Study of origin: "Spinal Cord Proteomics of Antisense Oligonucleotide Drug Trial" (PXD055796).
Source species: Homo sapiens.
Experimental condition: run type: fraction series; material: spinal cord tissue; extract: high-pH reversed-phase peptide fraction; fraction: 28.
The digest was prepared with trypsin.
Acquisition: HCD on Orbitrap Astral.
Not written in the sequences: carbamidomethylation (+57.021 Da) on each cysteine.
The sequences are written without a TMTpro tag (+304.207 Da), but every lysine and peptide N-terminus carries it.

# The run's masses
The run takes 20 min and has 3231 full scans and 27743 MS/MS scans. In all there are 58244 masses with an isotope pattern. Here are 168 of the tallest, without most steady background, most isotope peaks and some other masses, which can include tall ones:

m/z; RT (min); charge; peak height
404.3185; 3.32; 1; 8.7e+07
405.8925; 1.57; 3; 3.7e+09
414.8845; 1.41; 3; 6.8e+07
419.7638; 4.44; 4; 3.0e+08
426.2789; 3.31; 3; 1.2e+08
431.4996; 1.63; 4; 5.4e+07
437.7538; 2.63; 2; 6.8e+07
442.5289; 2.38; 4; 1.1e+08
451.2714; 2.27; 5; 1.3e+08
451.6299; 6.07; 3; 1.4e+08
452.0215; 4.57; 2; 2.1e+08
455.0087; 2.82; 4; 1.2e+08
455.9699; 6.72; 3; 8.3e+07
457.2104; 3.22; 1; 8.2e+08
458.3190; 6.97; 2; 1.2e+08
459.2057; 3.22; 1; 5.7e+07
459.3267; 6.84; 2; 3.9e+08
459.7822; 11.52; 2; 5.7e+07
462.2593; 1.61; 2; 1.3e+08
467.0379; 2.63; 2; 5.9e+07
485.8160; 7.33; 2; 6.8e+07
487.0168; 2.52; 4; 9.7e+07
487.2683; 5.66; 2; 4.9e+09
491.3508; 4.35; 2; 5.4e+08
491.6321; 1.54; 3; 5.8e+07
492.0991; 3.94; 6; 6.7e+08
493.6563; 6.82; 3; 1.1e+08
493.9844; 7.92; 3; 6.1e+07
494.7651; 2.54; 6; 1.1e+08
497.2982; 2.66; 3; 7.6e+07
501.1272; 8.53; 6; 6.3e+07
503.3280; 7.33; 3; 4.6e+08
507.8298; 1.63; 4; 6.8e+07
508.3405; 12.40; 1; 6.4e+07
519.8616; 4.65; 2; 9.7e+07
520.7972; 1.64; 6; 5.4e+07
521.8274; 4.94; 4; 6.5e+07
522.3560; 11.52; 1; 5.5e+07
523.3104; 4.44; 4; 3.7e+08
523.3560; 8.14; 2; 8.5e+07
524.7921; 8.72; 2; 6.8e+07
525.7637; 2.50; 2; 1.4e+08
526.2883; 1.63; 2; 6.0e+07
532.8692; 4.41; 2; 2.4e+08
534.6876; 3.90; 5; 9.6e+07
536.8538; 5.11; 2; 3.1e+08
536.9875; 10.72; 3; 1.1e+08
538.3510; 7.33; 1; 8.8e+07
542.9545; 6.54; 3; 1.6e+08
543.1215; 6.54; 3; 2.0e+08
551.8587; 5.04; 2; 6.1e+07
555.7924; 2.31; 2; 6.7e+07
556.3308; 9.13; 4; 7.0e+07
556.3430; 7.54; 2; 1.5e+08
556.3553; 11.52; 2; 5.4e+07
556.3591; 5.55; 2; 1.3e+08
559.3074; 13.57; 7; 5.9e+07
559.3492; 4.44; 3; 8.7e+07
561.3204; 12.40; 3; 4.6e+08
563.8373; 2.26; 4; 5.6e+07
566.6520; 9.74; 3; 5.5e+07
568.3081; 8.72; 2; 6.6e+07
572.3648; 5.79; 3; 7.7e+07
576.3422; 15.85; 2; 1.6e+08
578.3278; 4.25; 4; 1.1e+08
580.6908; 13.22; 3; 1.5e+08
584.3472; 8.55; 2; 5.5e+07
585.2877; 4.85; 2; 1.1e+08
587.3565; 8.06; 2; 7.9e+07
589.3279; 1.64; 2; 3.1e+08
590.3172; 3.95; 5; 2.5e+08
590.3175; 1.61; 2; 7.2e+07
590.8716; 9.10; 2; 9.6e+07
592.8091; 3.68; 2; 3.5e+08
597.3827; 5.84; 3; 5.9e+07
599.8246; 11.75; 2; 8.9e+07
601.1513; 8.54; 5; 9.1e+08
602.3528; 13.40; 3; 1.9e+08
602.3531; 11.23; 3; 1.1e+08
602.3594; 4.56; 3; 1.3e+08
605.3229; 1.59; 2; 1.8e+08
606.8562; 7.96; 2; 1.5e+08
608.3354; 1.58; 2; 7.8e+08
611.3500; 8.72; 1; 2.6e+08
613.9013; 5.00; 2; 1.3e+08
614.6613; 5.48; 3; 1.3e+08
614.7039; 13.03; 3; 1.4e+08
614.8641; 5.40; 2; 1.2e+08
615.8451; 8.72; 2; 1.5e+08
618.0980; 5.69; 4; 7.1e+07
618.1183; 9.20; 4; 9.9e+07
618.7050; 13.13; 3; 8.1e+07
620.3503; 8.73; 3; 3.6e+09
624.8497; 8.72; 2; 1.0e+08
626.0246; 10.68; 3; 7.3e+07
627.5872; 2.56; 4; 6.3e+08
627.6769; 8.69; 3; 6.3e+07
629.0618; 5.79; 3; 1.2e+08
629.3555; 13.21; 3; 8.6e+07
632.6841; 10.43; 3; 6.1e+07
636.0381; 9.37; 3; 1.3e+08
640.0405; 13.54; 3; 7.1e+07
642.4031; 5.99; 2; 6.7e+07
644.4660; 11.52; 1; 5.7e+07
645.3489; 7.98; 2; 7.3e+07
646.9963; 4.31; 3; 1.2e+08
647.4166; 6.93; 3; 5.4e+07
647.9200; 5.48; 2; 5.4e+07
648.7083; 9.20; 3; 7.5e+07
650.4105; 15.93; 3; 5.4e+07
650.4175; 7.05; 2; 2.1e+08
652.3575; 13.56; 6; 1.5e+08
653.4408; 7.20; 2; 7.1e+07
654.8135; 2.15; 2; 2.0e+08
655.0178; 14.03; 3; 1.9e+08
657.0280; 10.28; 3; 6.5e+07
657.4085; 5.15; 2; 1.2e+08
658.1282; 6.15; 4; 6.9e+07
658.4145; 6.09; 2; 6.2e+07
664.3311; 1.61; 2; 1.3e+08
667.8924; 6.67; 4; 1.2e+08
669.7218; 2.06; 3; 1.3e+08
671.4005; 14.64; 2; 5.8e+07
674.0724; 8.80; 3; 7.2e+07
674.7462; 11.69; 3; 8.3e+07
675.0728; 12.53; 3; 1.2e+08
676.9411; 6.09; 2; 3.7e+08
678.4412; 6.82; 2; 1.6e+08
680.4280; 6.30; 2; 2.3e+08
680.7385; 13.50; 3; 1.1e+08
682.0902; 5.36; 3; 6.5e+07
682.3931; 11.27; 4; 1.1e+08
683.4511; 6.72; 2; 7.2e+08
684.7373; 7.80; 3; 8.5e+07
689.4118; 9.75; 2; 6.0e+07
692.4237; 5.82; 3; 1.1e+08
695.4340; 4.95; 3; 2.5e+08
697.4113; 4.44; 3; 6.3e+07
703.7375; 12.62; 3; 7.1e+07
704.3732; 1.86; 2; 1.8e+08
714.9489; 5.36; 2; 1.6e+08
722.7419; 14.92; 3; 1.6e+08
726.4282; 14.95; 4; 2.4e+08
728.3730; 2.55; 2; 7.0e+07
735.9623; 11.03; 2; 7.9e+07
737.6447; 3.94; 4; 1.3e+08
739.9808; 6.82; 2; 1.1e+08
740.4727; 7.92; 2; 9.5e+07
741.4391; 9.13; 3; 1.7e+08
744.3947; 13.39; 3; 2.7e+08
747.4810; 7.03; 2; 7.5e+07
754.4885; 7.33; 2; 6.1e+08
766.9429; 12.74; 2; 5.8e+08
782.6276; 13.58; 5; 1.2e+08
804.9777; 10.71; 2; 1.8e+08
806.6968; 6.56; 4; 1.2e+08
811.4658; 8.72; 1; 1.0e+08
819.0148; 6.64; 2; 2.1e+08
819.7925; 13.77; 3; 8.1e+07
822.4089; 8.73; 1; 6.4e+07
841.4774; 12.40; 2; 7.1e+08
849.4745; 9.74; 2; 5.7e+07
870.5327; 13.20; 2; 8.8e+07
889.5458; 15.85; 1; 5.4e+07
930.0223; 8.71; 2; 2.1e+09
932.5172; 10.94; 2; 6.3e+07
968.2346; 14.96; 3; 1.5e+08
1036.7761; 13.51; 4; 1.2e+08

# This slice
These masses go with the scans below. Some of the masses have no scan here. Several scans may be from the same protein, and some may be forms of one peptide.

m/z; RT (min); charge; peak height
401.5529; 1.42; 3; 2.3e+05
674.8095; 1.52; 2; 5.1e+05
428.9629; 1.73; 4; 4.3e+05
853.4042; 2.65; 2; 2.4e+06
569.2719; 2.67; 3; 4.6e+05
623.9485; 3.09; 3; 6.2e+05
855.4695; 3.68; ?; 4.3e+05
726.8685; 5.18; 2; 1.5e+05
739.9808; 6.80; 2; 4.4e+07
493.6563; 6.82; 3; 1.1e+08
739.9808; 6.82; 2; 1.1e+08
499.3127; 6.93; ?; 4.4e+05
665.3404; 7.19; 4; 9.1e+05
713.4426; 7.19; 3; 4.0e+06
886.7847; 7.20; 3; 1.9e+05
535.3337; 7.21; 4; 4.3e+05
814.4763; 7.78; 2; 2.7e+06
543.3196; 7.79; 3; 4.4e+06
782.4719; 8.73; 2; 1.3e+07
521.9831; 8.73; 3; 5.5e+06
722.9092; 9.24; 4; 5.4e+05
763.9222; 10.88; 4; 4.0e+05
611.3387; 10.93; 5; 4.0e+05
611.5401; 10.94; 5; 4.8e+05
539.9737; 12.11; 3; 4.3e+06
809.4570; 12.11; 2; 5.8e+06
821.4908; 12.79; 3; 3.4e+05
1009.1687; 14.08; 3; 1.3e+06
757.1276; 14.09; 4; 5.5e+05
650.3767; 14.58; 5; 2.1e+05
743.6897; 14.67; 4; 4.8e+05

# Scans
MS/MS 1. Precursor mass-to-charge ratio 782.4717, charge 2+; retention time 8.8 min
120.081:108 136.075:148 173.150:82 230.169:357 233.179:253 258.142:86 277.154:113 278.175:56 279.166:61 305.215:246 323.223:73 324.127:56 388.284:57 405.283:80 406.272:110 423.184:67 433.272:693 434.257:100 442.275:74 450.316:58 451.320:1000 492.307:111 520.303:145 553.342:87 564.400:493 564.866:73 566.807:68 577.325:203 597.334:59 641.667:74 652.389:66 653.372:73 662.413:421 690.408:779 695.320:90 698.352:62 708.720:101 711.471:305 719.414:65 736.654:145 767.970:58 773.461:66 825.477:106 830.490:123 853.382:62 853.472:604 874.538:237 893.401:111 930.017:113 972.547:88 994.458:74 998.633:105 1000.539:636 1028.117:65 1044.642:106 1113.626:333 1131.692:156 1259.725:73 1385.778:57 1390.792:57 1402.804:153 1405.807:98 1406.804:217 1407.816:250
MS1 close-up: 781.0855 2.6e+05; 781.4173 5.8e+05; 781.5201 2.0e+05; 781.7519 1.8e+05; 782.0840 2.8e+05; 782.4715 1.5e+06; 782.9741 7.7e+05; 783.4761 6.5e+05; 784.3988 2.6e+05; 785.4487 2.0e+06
Match: QSGLYFIK (almost certain, 99%)
Matched peaks:
120.081,Imm-F
136.075,Imm-Y
258.142,internal-SGL
277.154,internal-LY
305.215,cleaved tag
405.283,a1
433.272,b1
451.320,y1
492.307,a2
520.303,b2
564.400,y2
577.325,b3
662.413,a4
690.408,b4
711.471,y3
773.461,prec-H2O²⁺
825.477,a5
853.472,b5
874.538,y4
972.547,a6
1000.539,b6
1044.642,y6
1113.626,b7

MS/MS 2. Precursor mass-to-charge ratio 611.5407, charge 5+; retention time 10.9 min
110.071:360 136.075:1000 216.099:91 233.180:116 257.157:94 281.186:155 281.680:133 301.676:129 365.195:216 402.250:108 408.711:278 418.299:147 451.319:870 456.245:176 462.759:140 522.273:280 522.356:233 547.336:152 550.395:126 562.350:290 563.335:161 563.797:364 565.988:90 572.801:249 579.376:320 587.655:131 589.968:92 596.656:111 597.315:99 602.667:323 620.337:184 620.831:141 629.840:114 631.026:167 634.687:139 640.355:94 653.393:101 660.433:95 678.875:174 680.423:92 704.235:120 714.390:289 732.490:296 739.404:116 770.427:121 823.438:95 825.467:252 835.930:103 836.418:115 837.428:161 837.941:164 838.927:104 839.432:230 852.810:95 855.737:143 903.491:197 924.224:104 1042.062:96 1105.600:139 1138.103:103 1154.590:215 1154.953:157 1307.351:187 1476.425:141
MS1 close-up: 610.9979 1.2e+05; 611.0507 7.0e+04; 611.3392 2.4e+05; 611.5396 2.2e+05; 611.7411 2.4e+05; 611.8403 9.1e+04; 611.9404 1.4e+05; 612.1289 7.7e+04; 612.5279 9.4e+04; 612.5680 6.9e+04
Match: AHTDSLNTLVALHQLYQYTQK as its M+1 isotope (almost certain, 99%)
Matched peaks:
110.071,Imm-H
136.075,Imm-Y
216.099,internal-NT
257.157,b2²⁺
281.680,y2-NH3²⁺
365.195,b4²⁺
408.711,b5²⁺
451.319,y1
456.245,b6-H2O²⁺
522.273,b7²⁺
562.350,y2-NH3
563.797,b8-H2O²⁺
572.801,b8²⁺
579.376,y2
602.667,b14³⁺
620.337,b9-H2O²⁺
620.831,b9-NH3²⁺
640.355,b15³⁺
678.875,b10²⁺
680.423,y3
714.390,b11²⁺
825.467,y4-H2O
903.491,b14²⁺
1105.600,b17²⁺

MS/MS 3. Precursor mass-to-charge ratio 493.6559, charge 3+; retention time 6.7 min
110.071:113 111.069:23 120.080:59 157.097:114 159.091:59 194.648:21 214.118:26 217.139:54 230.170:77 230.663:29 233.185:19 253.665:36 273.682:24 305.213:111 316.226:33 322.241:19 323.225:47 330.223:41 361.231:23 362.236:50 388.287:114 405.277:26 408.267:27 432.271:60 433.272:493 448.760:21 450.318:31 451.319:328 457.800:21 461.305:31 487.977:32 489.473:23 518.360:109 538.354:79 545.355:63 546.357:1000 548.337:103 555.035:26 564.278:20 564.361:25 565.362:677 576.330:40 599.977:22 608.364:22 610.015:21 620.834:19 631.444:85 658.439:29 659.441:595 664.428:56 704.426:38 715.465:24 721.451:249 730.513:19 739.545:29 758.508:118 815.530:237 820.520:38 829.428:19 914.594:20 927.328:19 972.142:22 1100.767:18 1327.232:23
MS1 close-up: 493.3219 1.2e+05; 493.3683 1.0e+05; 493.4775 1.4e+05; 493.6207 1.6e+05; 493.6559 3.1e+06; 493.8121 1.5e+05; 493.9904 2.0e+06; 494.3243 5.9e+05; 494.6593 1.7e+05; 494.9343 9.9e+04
Match: QLIVGVNK (highly likely, 85%) / QILVGVNK (less likely, 10%)
Matched peaks for the first candidate:
157.097,internal-VG
214.118,internal-VN
305.213,cleaved tag
361.231,y4²⁺
405.277,a1
433.272,b1
451.319,y1
487.977,prec-NH3³⁺
518.360,a2
546.357,b2
548.337,y2-NH3
565.362,y2
631.444,a3
659.441,b3
664.428,y3
704.426,y4-NH3
721.451,y4
730.513,a4
758.508,b4
815.530,b5
820.520,y5
914.594,b6

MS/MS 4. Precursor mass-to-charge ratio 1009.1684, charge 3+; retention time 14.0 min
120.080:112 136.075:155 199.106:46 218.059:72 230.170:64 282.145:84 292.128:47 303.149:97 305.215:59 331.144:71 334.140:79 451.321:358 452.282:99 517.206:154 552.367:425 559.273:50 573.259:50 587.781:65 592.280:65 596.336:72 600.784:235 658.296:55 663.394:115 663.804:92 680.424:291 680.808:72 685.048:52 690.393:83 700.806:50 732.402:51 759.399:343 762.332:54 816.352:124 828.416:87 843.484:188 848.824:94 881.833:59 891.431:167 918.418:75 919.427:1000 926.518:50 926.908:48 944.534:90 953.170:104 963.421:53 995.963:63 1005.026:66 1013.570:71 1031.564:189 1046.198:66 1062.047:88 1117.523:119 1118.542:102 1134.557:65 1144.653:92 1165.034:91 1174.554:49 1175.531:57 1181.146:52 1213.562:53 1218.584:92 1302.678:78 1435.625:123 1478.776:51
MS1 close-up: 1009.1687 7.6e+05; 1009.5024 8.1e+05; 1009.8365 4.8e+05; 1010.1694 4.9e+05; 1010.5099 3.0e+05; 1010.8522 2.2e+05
Match: FGSYCPTTCGIADFLSTYQTK (almost certain, 99%)
Matched peaks:
120.080,Imm-F
136.075,Imm-Y
199.106,internal-PT
218.059,internal-CG
292.128,internal-YQ
305.215,cleaved tag
331.144,internal-CGI
334.140,internal-ADF
451.321,y1
452.282,b1
517.206,internal-PTTCG
552.367,y2
596.336,b3
663.394,y3-NH3
680.424,y3
759.399,b4
843.484,y4
891.431,a5
919.427,b5
926.518,y5-H2O
944.534,y5
1031.564,y6
1117.523,b7
1144.653,y7
1218.584,b8
1435.625,b10

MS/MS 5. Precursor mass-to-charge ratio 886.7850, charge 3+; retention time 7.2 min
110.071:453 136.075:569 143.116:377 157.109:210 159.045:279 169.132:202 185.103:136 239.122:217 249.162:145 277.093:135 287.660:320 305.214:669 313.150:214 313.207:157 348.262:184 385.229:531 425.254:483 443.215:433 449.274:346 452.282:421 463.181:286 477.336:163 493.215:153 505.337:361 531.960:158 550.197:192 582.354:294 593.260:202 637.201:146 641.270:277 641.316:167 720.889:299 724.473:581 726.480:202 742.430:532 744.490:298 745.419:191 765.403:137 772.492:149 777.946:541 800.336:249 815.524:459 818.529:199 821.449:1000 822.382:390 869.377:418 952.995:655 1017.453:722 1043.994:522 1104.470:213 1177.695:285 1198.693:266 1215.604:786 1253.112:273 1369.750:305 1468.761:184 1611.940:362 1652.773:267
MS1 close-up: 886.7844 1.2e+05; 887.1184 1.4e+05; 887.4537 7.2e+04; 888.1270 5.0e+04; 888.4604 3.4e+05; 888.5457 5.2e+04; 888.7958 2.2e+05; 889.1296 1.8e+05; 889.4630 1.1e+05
Match: CKPGFWGLSPSNPEGCTR (highly likely, 90%)
Matched peaks:
157.109,y1-H2O
305.214,cleaved tag
449.274,b2²⁺
493.215,y4
777.946,b8²⁺
821.449,b9²⁺
1017.453,y9
1104.470,y10
1198.693,b5

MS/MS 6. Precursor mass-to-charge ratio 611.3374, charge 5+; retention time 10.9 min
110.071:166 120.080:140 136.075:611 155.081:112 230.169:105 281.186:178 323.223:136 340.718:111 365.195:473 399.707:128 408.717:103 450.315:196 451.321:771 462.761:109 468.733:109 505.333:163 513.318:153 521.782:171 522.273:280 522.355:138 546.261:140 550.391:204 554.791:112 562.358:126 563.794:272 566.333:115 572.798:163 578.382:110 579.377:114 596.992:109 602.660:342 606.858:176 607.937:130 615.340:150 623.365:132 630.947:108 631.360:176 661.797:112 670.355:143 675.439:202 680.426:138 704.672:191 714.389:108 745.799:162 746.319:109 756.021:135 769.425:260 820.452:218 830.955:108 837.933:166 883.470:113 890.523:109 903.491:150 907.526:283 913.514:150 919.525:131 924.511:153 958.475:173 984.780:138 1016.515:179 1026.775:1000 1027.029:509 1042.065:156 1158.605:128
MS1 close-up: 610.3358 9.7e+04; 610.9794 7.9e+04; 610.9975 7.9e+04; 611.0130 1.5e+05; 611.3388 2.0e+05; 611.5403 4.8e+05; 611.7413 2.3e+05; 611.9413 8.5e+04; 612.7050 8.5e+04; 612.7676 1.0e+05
Match: AHTDSLNTLVALHQLYQYTQK (almost certain, 99%)
Matched peaks:
110.071,Imm-H
136.075,Imm-Y
340.718,y3²⁺
365.195,b4²⁺
399.707,b5-H2O²⁺
408.717,b5²⁺
451.321,y1
513.318,b2
522.273,b7²⁺
562.358,y2-NH3
563.794,b8-H2O²⁺
572.798,b8²⁺
579.377,y2
602.660,b14³⁺
607.937,prec-NH3⁵⁺
615.340,y7-H2O²⁺
670.355,b10-NH3²⁺
680.426,y3
714.389,b11²⁺
830.955,b13-NH3²⁺
903.491,b14²⁺

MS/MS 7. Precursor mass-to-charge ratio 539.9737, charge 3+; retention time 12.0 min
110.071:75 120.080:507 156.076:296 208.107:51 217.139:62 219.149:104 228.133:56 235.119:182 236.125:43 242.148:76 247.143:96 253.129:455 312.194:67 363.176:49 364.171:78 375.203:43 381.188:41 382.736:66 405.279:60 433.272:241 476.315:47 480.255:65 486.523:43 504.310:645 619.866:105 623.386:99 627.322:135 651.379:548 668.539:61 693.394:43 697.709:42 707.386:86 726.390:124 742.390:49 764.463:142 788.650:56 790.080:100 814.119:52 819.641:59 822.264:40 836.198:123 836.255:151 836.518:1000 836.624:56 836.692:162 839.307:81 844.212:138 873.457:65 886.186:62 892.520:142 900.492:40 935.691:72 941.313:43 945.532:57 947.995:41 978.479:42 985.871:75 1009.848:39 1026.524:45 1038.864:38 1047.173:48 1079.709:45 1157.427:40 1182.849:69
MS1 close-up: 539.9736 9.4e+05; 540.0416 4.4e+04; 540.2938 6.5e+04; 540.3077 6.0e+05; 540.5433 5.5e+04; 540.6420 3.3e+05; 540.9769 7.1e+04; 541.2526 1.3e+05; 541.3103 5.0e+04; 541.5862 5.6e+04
Match: QAFLQVFVQPH (almost certain, 99%)
Matched peaks:
110.071,Imm-H
120.080,Imm-F
156.076,y1
219.149,internal-VF-CO
228.133,internal-QV
235.119,y2-H2O
242.148,internal-LQ
247.143,internal-VF
253.129,y2
363.176,y3-H2O
375.203,internal-QVF
381.188,y3
405.279,a1
433.272,b1
476.315,a2
480.255,y4
504.310,b2
623.386,a3
627.322,y5
651.379,b3
726.390,y6
764.463,b4
892.520,b5

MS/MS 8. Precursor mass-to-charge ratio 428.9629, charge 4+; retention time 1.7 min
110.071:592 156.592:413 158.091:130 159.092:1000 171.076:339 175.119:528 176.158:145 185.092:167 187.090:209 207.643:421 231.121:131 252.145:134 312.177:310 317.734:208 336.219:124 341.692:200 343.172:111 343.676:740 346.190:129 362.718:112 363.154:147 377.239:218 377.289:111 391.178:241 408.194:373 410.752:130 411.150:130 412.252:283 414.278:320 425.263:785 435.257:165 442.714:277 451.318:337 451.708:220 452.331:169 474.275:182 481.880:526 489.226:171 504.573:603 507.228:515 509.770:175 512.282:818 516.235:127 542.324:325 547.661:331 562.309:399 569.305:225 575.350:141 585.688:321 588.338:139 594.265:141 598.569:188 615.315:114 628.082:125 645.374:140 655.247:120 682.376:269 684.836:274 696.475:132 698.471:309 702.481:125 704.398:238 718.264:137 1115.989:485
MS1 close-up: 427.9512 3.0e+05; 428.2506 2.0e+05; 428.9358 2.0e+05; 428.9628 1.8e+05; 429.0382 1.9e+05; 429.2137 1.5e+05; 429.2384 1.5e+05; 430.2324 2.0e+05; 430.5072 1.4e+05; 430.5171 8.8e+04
Match: HEDESEAWLHR (almost certain, 99%)
Matched peaks:
110.071,Imm-H
156.592,y2²⁺
158.091,y1-NH3
159.092,Imm-W
175.119,y1
312.177,y2
341.692,y5²⁺
343.172,y8³⁺
343.676,b3²⁺
408.194,b4²⁺
414.278,a1
425.263,y3
442.714,b5-H2O²⁺
451.708,b5²⁺
507.228,b6-H2O²⁺
516.235,b6²⁺
682.376,y5

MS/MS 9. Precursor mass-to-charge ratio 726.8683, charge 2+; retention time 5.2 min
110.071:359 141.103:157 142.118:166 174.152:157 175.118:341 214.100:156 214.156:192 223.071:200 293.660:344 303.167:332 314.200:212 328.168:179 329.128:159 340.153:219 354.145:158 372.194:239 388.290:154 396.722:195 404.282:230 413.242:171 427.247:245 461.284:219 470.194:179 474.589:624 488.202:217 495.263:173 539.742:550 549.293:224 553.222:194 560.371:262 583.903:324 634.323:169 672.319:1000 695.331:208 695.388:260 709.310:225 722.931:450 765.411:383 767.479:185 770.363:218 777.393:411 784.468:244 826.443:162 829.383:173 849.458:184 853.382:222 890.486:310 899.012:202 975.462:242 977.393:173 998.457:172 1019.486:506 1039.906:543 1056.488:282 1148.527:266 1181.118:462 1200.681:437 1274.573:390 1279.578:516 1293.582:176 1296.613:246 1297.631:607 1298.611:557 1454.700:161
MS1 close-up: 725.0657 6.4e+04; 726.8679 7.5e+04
Match: EDLDIVCER (highly likely, 90%)
Matched peaks:
175.118,y1
549.293,b2
777.393,b4
890.486,b5
1019.486,y8

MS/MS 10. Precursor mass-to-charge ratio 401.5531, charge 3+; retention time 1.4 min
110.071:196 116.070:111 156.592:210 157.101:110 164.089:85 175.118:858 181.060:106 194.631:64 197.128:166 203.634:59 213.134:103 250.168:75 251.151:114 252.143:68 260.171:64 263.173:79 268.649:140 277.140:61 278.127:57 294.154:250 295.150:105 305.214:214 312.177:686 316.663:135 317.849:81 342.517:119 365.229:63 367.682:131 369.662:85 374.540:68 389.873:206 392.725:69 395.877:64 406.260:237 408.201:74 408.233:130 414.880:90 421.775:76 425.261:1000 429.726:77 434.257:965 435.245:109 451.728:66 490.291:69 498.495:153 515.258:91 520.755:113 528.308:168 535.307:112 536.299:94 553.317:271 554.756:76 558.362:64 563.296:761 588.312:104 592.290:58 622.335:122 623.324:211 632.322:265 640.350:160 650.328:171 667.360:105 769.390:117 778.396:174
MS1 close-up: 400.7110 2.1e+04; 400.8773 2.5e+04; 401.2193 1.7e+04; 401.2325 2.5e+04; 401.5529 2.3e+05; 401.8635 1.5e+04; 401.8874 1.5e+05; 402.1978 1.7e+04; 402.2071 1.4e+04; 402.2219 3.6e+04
Match: EESQLHR (almost certain, 99%)
Matched peaks:
110.071,Imm-H
156.592,y2²⁺
175.118,y1
213.134,y3²⁺
251.151,internal-LH
268.649,y4-NH3²⁺
295.150,y2-NH3
305.214,cleaved tag
312.177,y2
395.877,prec-NH3³⁺
406.260,a1
408.233,y3-NH3
425.261,y3
434.257,b1
535.307,a2
553.317,y4
563.296,b2
622.335,a3
623.324,y5-NH3
632.322,b3-H2O
640.350,y5
650.328,b3
769.390,y6
778.396,b4

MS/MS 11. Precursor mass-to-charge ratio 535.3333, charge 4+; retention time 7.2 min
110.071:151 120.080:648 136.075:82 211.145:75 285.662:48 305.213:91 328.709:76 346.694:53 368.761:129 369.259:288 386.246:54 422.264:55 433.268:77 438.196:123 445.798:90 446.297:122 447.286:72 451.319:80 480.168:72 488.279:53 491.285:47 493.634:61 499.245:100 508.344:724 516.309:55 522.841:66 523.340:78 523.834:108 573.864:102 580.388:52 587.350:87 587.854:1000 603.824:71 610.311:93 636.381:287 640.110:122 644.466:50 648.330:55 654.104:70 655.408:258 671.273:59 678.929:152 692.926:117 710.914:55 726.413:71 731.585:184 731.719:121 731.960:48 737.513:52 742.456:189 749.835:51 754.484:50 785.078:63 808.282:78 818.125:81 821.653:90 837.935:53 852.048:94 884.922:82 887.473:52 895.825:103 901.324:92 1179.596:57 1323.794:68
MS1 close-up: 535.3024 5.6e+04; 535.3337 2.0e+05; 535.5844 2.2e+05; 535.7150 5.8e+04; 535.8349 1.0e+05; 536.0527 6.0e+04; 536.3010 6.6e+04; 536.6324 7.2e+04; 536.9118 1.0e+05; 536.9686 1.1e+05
Match: KPGPGEPLVFGK (almost certain, 99%)
Matched peaks:
120.080,Imm-F
211.145,internal-PL
305.213,cleaved tag
369.259,b1²⁺
438.196,internal-PGPGE
446.297,b3²⁺
451.319,y1
508.344,y2
523.340,b5²⁺
587.854,b6²⁺
636.381,b7²⁺
655.408,y3
692.926,b8²⁺
737.513,b1
742.456,b9²⁺
754.484,y4

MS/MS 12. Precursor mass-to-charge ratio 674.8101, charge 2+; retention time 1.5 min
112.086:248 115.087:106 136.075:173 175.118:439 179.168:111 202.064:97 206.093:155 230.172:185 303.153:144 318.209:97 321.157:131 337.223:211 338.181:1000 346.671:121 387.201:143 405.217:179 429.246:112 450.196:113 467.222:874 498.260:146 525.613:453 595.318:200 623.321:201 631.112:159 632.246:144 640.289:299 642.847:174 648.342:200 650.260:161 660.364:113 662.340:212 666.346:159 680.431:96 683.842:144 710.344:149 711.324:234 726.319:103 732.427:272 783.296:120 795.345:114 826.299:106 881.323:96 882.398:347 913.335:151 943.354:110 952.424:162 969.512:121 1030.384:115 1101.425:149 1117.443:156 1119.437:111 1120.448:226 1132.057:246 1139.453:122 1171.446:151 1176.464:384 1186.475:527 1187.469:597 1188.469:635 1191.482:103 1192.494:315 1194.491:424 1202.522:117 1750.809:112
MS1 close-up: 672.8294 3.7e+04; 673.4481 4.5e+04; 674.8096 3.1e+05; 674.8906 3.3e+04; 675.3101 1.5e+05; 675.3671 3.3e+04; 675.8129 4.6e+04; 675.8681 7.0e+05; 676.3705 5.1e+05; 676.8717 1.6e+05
Match: ASCSGDEYR (almost certain, 98%)
Matched peaks:
112.086,Imm-R-NH3
136.075,Imm-Y
175.118,y1
321.157,y2-NH3
338.181,y2
450.196,y3-NH3
467.222,y3
595.318,a3
623.321,b3
710.344,b4
726.319,y6
882.398,b6

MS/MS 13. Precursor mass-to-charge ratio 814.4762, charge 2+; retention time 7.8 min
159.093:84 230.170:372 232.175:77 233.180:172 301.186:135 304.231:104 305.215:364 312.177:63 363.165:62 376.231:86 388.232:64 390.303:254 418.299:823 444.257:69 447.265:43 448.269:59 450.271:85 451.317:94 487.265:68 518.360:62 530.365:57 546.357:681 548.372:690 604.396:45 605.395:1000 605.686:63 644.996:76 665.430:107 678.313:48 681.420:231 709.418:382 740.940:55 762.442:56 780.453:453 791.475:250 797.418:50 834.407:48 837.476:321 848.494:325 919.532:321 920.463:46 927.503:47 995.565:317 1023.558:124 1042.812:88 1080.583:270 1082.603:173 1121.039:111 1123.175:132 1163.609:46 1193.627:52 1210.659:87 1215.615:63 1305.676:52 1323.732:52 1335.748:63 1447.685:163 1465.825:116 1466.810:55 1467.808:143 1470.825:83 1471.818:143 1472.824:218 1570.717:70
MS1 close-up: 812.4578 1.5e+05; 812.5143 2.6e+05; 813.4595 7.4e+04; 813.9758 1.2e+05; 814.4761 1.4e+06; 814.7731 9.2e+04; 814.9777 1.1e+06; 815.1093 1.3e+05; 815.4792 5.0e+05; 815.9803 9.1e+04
Match: LQYAGWGPK (almost certain, 99%)
Matched peaks:
159.093,Imm-W
305.215,cleaved tag
363.165,internal-QYA
390.303,a1
418.299,b1
451.317,y1
518.360,a2
530.365,y2-H2O
546.357,b2
548.372,y2
605.395,y3
681.420,a3
709.418,b3
762.442,b4-H2O
780.453,b4
791.475,y4
837.476,b5
848.494,y5
919.532,y6
995.565,a6
1023.558,b6
1080.583,b7
1082.603,y7
1193.627,y8-NH3
1210.659,y8

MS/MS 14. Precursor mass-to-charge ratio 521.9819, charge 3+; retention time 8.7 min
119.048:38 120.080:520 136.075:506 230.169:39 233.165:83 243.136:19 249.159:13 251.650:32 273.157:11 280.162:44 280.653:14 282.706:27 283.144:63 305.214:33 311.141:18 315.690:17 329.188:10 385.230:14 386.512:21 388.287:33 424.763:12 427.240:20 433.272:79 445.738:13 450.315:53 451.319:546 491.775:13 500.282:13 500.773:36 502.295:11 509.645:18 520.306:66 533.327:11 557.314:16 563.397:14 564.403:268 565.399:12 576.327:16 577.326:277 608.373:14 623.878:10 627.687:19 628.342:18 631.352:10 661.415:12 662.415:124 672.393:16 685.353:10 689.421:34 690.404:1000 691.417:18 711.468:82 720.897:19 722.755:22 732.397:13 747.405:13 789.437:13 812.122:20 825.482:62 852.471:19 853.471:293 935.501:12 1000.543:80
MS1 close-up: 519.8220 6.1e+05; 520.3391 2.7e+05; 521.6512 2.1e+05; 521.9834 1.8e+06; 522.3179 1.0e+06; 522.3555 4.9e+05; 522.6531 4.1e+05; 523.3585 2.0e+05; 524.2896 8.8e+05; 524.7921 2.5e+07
The same neutral mass as scan 1, at another charge and at about the same time. The peaks in common include that scan's b2, b3, b4, b5, b6, y1, y2 and y3.
Match: QSGLYFIK (almost certain, 99%)
Matched peaks:
120.080,Imm-F
136.075,Imm-Y
282.706,y2²⁺
283.144,internal-YF-CO
305.214,cleaved tag
311.141,internal-YF
433.272,b1
451.319,y1
502.295,b2-H2O
520.306,b2
564.403,y2
577.326,b3
662.415,a4
672.393,b4-H2O
690.404,b4
711.468,y3
825.482,a5
853.471,b5
1000.543,b6

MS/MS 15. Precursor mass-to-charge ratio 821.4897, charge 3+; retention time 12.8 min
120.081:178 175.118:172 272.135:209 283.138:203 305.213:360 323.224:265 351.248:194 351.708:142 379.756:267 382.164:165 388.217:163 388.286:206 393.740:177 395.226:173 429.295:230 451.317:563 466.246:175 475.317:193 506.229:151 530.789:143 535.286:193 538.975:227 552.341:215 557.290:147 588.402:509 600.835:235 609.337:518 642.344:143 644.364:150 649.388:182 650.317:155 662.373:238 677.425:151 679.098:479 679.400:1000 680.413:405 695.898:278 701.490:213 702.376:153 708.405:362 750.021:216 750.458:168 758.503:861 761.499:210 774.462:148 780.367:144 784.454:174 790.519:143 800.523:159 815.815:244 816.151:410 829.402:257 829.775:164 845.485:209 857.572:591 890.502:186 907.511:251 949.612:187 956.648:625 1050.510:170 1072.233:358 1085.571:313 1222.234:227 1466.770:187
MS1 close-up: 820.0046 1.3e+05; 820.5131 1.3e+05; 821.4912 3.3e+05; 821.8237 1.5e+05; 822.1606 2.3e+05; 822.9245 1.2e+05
Match: LGIIGVVN[Deamidated]RSQLDINNK (about even, 60%) / LGIIGVVNRSQ[Deamidated]LDINNK (less likely, 30%)
Matched peaks for the first candidate:
305.213,cleaved tag
451.317,y1
475.317,b2
588.402,b3
609.337,y8-H2O²⁺
649.388,b10-NH3²⁺
662.373,y3-NH3
679.400,y3
701.490,b4
758.503,b5
815.815,prec-NH3³⁺
816.151,prec-NH3³⁺ isotope
857.572,b6
907.511,y5
956.648,b7

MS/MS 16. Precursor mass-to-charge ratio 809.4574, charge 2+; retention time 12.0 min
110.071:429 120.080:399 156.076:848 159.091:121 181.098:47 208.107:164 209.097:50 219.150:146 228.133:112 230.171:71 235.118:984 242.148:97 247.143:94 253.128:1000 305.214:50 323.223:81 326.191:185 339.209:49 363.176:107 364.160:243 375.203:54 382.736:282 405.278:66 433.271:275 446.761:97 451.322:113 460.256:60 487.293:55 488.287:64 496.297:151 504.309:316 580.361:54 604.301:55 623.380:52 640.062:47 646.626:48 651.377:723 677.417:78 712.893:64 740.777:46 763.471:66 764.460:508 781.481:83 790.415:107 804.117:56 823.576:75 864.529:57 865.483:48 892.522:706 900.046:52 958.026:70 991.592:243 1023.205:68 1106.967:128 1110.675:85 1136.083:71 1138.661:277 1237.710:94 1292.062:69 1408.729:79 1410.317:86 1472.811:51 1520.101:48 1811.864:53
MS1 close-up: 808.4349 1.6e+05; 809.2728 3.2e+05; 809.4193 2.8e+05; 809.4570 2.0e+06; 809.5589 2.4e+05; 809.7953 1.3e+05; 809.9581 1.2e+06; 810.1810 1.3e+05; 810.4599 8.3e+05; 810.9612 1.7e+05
Same neutral mass as scan 7, in a different charge state and at about the same time. Recurring here: scan 7's b1, b2, b3, b4, b5, y1 and y2.
Match: QAFLQVFVQPH (almost certain, 99%)
Matched peaks:
110.071,Imm-H
120.080,Imm-F
156.076,y1
219.150,internal-VF-CO
228.133,internal-QV
235.118,y2-H2O
242.148,internal-LQ
247.143,internal-VF
253.128,y2
305.214,cleaved tag
363.176,y3-H2O
364.160,y3-NH3
375.203,internal-QVF
405.278,a1
433.271,b1
460.256,internal-AFLQ
488.287,internal-FLQV
504.309,b2
623.380,a3
651.377,b3
764.460,b4
864.529,a5
892.522,b5
991.592,b6
1138.661,b7
1237.710,b8

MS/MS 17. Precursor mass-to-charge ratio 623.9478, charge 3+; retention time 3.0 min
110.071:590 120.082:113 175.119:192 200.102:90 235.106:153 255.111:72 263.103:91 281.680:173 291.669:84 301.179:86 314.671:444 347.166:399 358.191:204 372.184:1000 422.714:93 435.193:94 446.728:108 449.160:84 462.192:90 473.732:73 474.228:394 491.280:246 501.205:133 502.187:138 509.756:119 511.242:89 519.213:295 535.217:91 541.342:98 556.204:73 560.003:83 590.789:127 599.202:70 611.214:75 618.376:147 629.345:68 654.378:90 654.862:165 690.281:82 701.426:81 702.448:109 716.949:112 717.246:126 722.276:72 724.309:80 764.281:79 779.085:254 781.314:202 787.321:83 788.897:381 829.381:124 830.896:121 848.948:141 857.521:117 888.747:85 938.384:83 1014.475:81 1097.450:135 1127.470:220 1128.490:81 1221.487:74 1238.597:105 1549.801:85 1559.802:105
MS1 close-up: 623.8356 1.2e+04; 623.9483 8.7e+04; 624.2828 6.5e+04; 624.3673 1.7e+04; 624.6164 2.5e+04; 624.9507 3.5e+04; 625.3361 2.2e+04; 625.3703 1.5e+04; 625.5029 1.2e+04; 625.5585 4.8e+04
Match: GEHDFGAAFDGDGDR (almost certain, 99%)
Matched peaks:
110.071,Imm-H
120.082,Imm-F
175.119,y1
200.102,internal-GAA
235.106,internal-DF-CO
263.103,internal-DF
314.671,b3²⁺
347.166,y3
372.184,b4²⁺
462.192,y4
474.228,b6²⁺
491.280,b2
501.205,y5-H2O
502.187,y5-NH3
519.213,y5
690.281,y13²⁺
764.281,y7-NH3
781.314,y7
1127.470,y11

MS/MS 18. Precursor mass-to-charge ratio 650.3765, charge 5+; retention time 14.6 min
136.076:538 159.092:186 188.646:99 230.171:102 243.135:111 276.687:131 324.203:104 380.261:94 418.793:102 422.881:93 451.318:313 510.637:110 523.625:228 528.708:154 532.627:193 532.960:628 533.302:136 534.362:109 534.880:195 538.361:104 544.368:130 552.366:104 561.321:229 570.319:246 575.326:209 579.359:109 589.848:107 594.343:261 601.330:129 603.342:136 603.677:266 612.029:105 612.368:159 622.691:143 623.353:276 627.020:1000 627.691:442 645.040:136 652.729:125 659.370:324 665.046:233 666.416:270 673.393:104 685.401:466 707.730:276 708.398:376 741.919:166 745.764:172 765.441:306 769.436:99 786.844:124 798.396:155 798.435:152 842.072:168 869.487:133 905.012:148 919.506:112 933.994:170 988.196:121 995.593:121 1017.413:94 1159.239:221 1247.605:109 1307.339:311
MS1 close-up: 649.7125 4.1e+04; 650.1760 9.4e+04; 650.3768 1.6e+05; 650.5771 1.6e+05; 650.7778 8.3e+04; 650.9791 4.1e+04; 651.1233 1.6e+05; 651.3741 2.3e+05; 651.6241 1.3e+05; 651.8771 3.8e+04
Match: RLPVTNEMVHNLVAIELAYINTK as its M+1 isotope (about even, 40%)
Matched peaks:
136.076,Imm-Y
276.687,y2²⁺
451.318,y1
532.627,b11³⁺
532.960,b11³⁺ isotope
552.366,y2
570.319,b12³⁺
603.342,b13³⁺
603.677,b13³⁺ isotope
623.353,b8²⁺
627.020,b14³⁺
707.730,b16³⁺
798.435,b11²⁺

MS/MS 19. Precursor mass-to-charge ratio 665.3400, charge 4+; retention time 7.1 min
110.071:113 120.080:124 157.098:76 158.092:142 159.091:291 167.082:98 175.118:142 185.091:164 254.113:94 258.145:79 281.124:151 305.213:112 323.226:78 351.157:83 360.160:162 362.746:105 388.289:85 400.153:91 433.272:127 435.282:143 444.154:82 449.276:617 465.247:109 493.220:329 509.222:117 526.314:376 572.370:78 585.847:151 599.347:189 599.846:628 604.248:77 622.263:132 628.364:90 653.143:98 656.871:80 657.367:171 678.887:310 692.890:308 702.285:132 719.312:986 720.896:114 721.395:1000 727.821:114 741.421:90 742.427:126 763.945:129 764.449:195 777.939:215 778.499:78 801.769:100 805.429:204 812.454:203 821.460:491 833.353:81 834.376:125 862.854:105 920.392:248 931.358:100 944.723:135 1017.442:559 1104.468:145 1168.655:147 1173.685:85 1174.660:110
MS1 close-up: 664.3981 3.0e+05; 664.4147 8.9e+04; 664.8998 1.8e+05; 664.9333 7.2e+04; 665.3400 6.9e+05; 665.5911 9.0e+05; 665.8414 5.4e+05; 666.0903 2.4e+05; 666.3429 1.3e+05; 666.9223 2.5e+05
Same neutral mass as scan 5, in a different charge state and at about the same time. The peaks in common include that scan's b2²⁺, b8²⁺, b9²⁺, y4, y9 and y10.
Match: CKPGFWGLSPSNPEGCTR (almost certain, 99%)
Matched peaks:
120.080,Imm-F
157.098,internal-SP-CO
158.092,y1-NH3
159.091,Imm-W
167.082,internal-SP-H2O
175.118,y1
185.091,internal-SP
258.145,internal-GLS
305.213,cleaved tag
351.157,y6-H2O²⁺
360.160,y6²⁺
444.154,internal-PEGC
449.276,b2²⁺
465.247,b1
493.220,y4
509.222,y9²⁺
526.314,b4²⁺
599.846,b5²⁺
604.248,y5-H2O
622.263,y5
692.890,b6²⁺
702.285,y6-NH3
719.312,y6
721.395,b7²⁺
777.939,b8²⁺
812.454,b9-H2O²⁺
821.460,b9²⁺
833.353,y7
920.392,y8
1017.442,y9
1104.468,y10

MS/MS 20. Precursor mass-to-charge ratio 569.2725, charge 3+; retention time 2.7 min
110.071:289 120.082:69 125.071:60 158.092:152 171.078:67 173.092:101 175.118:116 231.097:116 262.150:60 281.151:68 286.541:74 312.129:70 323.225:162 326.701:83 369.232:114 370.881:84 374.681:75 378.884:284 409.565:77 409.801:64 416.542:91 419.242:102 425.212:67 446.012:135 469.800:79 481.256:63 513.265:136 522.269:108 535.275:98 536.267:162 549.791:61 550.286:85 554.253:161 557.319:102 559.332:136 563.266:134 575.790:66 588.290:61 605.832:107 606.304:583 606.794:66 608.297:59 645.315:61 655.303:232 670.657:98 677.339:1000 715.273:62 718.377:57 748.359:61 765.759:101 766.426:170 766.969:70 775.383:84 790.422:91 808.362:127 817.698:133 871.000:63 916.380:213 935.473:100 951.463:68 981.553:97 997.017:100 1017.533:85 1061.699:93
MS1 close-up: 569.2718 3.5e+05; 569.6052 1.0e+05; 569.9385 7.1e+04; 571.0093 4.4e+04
Match: DDAAICTTEYSR (almost certain, 99%)
Matched peaks:
158.092,y1-NH3
175.118,y1
262.150,y2
425.212,y3
554.253,y4
563.266,prec-H2O³⁺
588.290,b3-H2O
606.304,b3
655.303,y5
677.339,b4
790.422,b5
916.380,y7

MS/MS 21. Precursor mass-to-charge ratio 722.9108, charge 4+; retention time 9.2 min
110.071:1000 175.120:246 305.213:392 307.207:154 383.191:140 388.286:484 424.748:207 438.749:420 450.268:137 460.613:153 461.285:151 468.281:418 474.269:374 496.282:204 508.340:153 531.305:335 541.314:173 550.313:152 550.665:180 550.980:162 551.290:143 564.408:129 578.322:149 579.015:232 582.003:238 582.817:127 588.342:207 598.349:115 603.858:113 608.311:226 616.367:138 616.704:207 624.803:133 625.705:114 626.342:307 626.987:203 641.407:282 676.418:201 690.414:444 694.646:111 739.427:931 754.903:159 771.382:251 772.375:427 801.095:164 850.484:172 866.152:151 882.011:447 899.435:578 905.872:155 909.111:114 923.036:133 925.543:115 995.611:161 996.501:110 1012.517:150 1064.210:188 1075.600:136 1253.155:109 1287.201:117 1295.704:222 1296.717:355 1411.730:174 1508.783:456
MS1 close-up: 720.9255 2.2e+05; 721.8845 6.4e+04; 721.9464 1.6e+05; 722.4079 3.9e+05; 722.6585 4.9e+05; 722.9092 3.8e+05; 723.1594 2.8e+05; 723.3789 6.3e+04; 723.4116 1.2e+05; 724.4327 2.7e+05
Match: YSALHAKPN[Deamidated]GLILQYGTAGFR as its M+2 isotope (highly likely, 90%)
Matched peaks:
110.071,Imm-H
175.120,y1
305.213,cleaved tag
383.191,internal-PN[Deamidated]GL
438.749,b5²⁺
460.613,b7³⁺
468.281,b1
474.269,b6²⁺
531.305,b9³⁺
550.313,b10³⁺
551.290,y5
598.349,a3
608.311,y6
625.705,b12³⁺
626.342,b3
641.407,internal-HAK
690.414,b7²⁺
739.427,b4
771.382,y7
899.435,y8
1012.517,y9
1295.704,y12
1296.717,y12 isotope

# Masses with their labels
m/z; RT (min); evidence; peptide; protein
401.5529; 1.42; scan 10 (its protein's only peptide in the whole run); EESQLHR; IQSEC2 (rests on one peptide)
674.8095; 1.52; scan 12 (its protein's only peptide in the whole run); ASCSGDEYR; PGM3 (rests on one peptide)
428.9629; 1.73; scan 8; HEDESEAWLHR; DPP6
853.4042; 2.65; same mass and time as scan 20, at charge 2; DDAAICTTEYSR; LAMA5
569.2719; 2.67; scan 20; DDAAICTTEYSR; LAMA5
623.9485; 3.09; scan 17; GEHDFGAAFDGDGDR; PGM1
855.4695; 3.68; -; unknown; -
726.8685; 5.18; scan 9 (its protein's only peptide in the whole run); EDLDIVCER; MLH1 (rests on one peptide)
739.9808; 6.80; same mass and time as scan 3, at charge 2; QLIVGVNK; EEF1A1 (or a close relative)
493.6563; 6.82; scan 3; QLIVGVNK; EEF1A1 (or a close relative)
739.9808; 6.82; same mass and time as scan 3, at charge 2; QLIVGVNK; EEF1A1 (or a close relative)
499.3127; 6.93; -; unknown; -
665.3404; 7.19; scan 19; CKPGFWGLSPSNPEGCTR; LAMA5
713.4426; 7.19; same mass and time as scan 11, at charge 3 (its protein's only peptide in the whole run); KPGPGEPLVFGK; BCAT2 (rests on one peptide)
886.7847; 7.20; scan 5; CKPGFWGLSPSNPEGCTR; LAMA5
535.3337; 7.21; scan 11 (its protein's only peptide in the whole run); KPGPGEPLVFGK; BCAT2 (rests on one peptide)
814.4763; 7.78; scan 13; LQYAGWGPK; DPP6
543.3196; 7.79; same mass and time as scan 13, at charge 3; LQYAGWGPK; DPP6
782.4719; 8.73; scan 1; QSGLYFIK; FGG
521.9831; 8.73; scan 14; QSGLYFIK; FGG
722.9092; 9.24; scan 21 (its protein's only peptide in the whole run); YSALHAKPN[Deamidated]GLILQYGTAGFR as its M+2 isotope; PGM3 (rests on one peptide)
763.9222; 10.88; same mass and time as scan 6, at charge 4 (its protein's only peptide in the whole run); AHTDSLNTLVALHQLYQYTQK; PLXNB2 (rests on one peptide)
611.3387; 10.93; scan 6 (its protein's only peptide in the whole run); AHTDSLNTLVALHQLYQYTQK; PLXNB2 (rests on one peptide)
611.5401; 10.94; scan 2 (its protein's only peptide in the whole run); AHTDSLNTLVALHQLYQYTQK as its M+1 isotope; PLXNB2 (rests on one peptide)
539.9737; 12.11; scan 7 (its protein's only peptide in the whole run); QAFLQVFVQPH; NCAM2 (rests on one peptide)
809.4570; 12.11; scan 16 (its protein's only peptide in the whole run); QAFLQVFVQPH; NCAM2 (rests on one peptide)
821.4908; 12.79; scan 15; LGIIGVVN[Deamidated]RSQLDINNK (uncertain); DNM1L
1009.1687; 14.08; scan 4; FGSYCPTTCGIADFLSTYQTK; FGG
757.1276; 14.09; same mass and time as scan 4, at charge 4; FGSYCPTTCGIADFLSTYQTK; FGG
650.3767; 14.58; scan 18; RLPVTNEMVHNLVAIELAYINTK as its M+1 isotope (only a guess); DNM1L, if the peptide is right
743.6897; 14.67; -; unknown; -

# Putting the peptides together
- Scans 1, 4 and 14: 2 peptides of Fibrinogen gamma chain (FGG, P02679). These scans cover residues 41-61 and 189-196 of its 453 residues.
- Scans 5, 19 and 20: 2 peptides of Laminin subunit alpha-5 (LAMA5, O15230). These scans cover residues 210-221 and 758-775 of its 3695 residues.
- Scans 8 and 13: 2 peptides of A-type potassium channel modulatory protein DPP6 (DPP6, P42658). These scans cover residues 242-250 and 422-432 of its 865 residues.
- Scans 12 and 21: 2 peptides of Phosphoacetylglucosamine mutase (PGM3, O95394). These scans cover residues 9-29 and 198-206 of its 542 residues.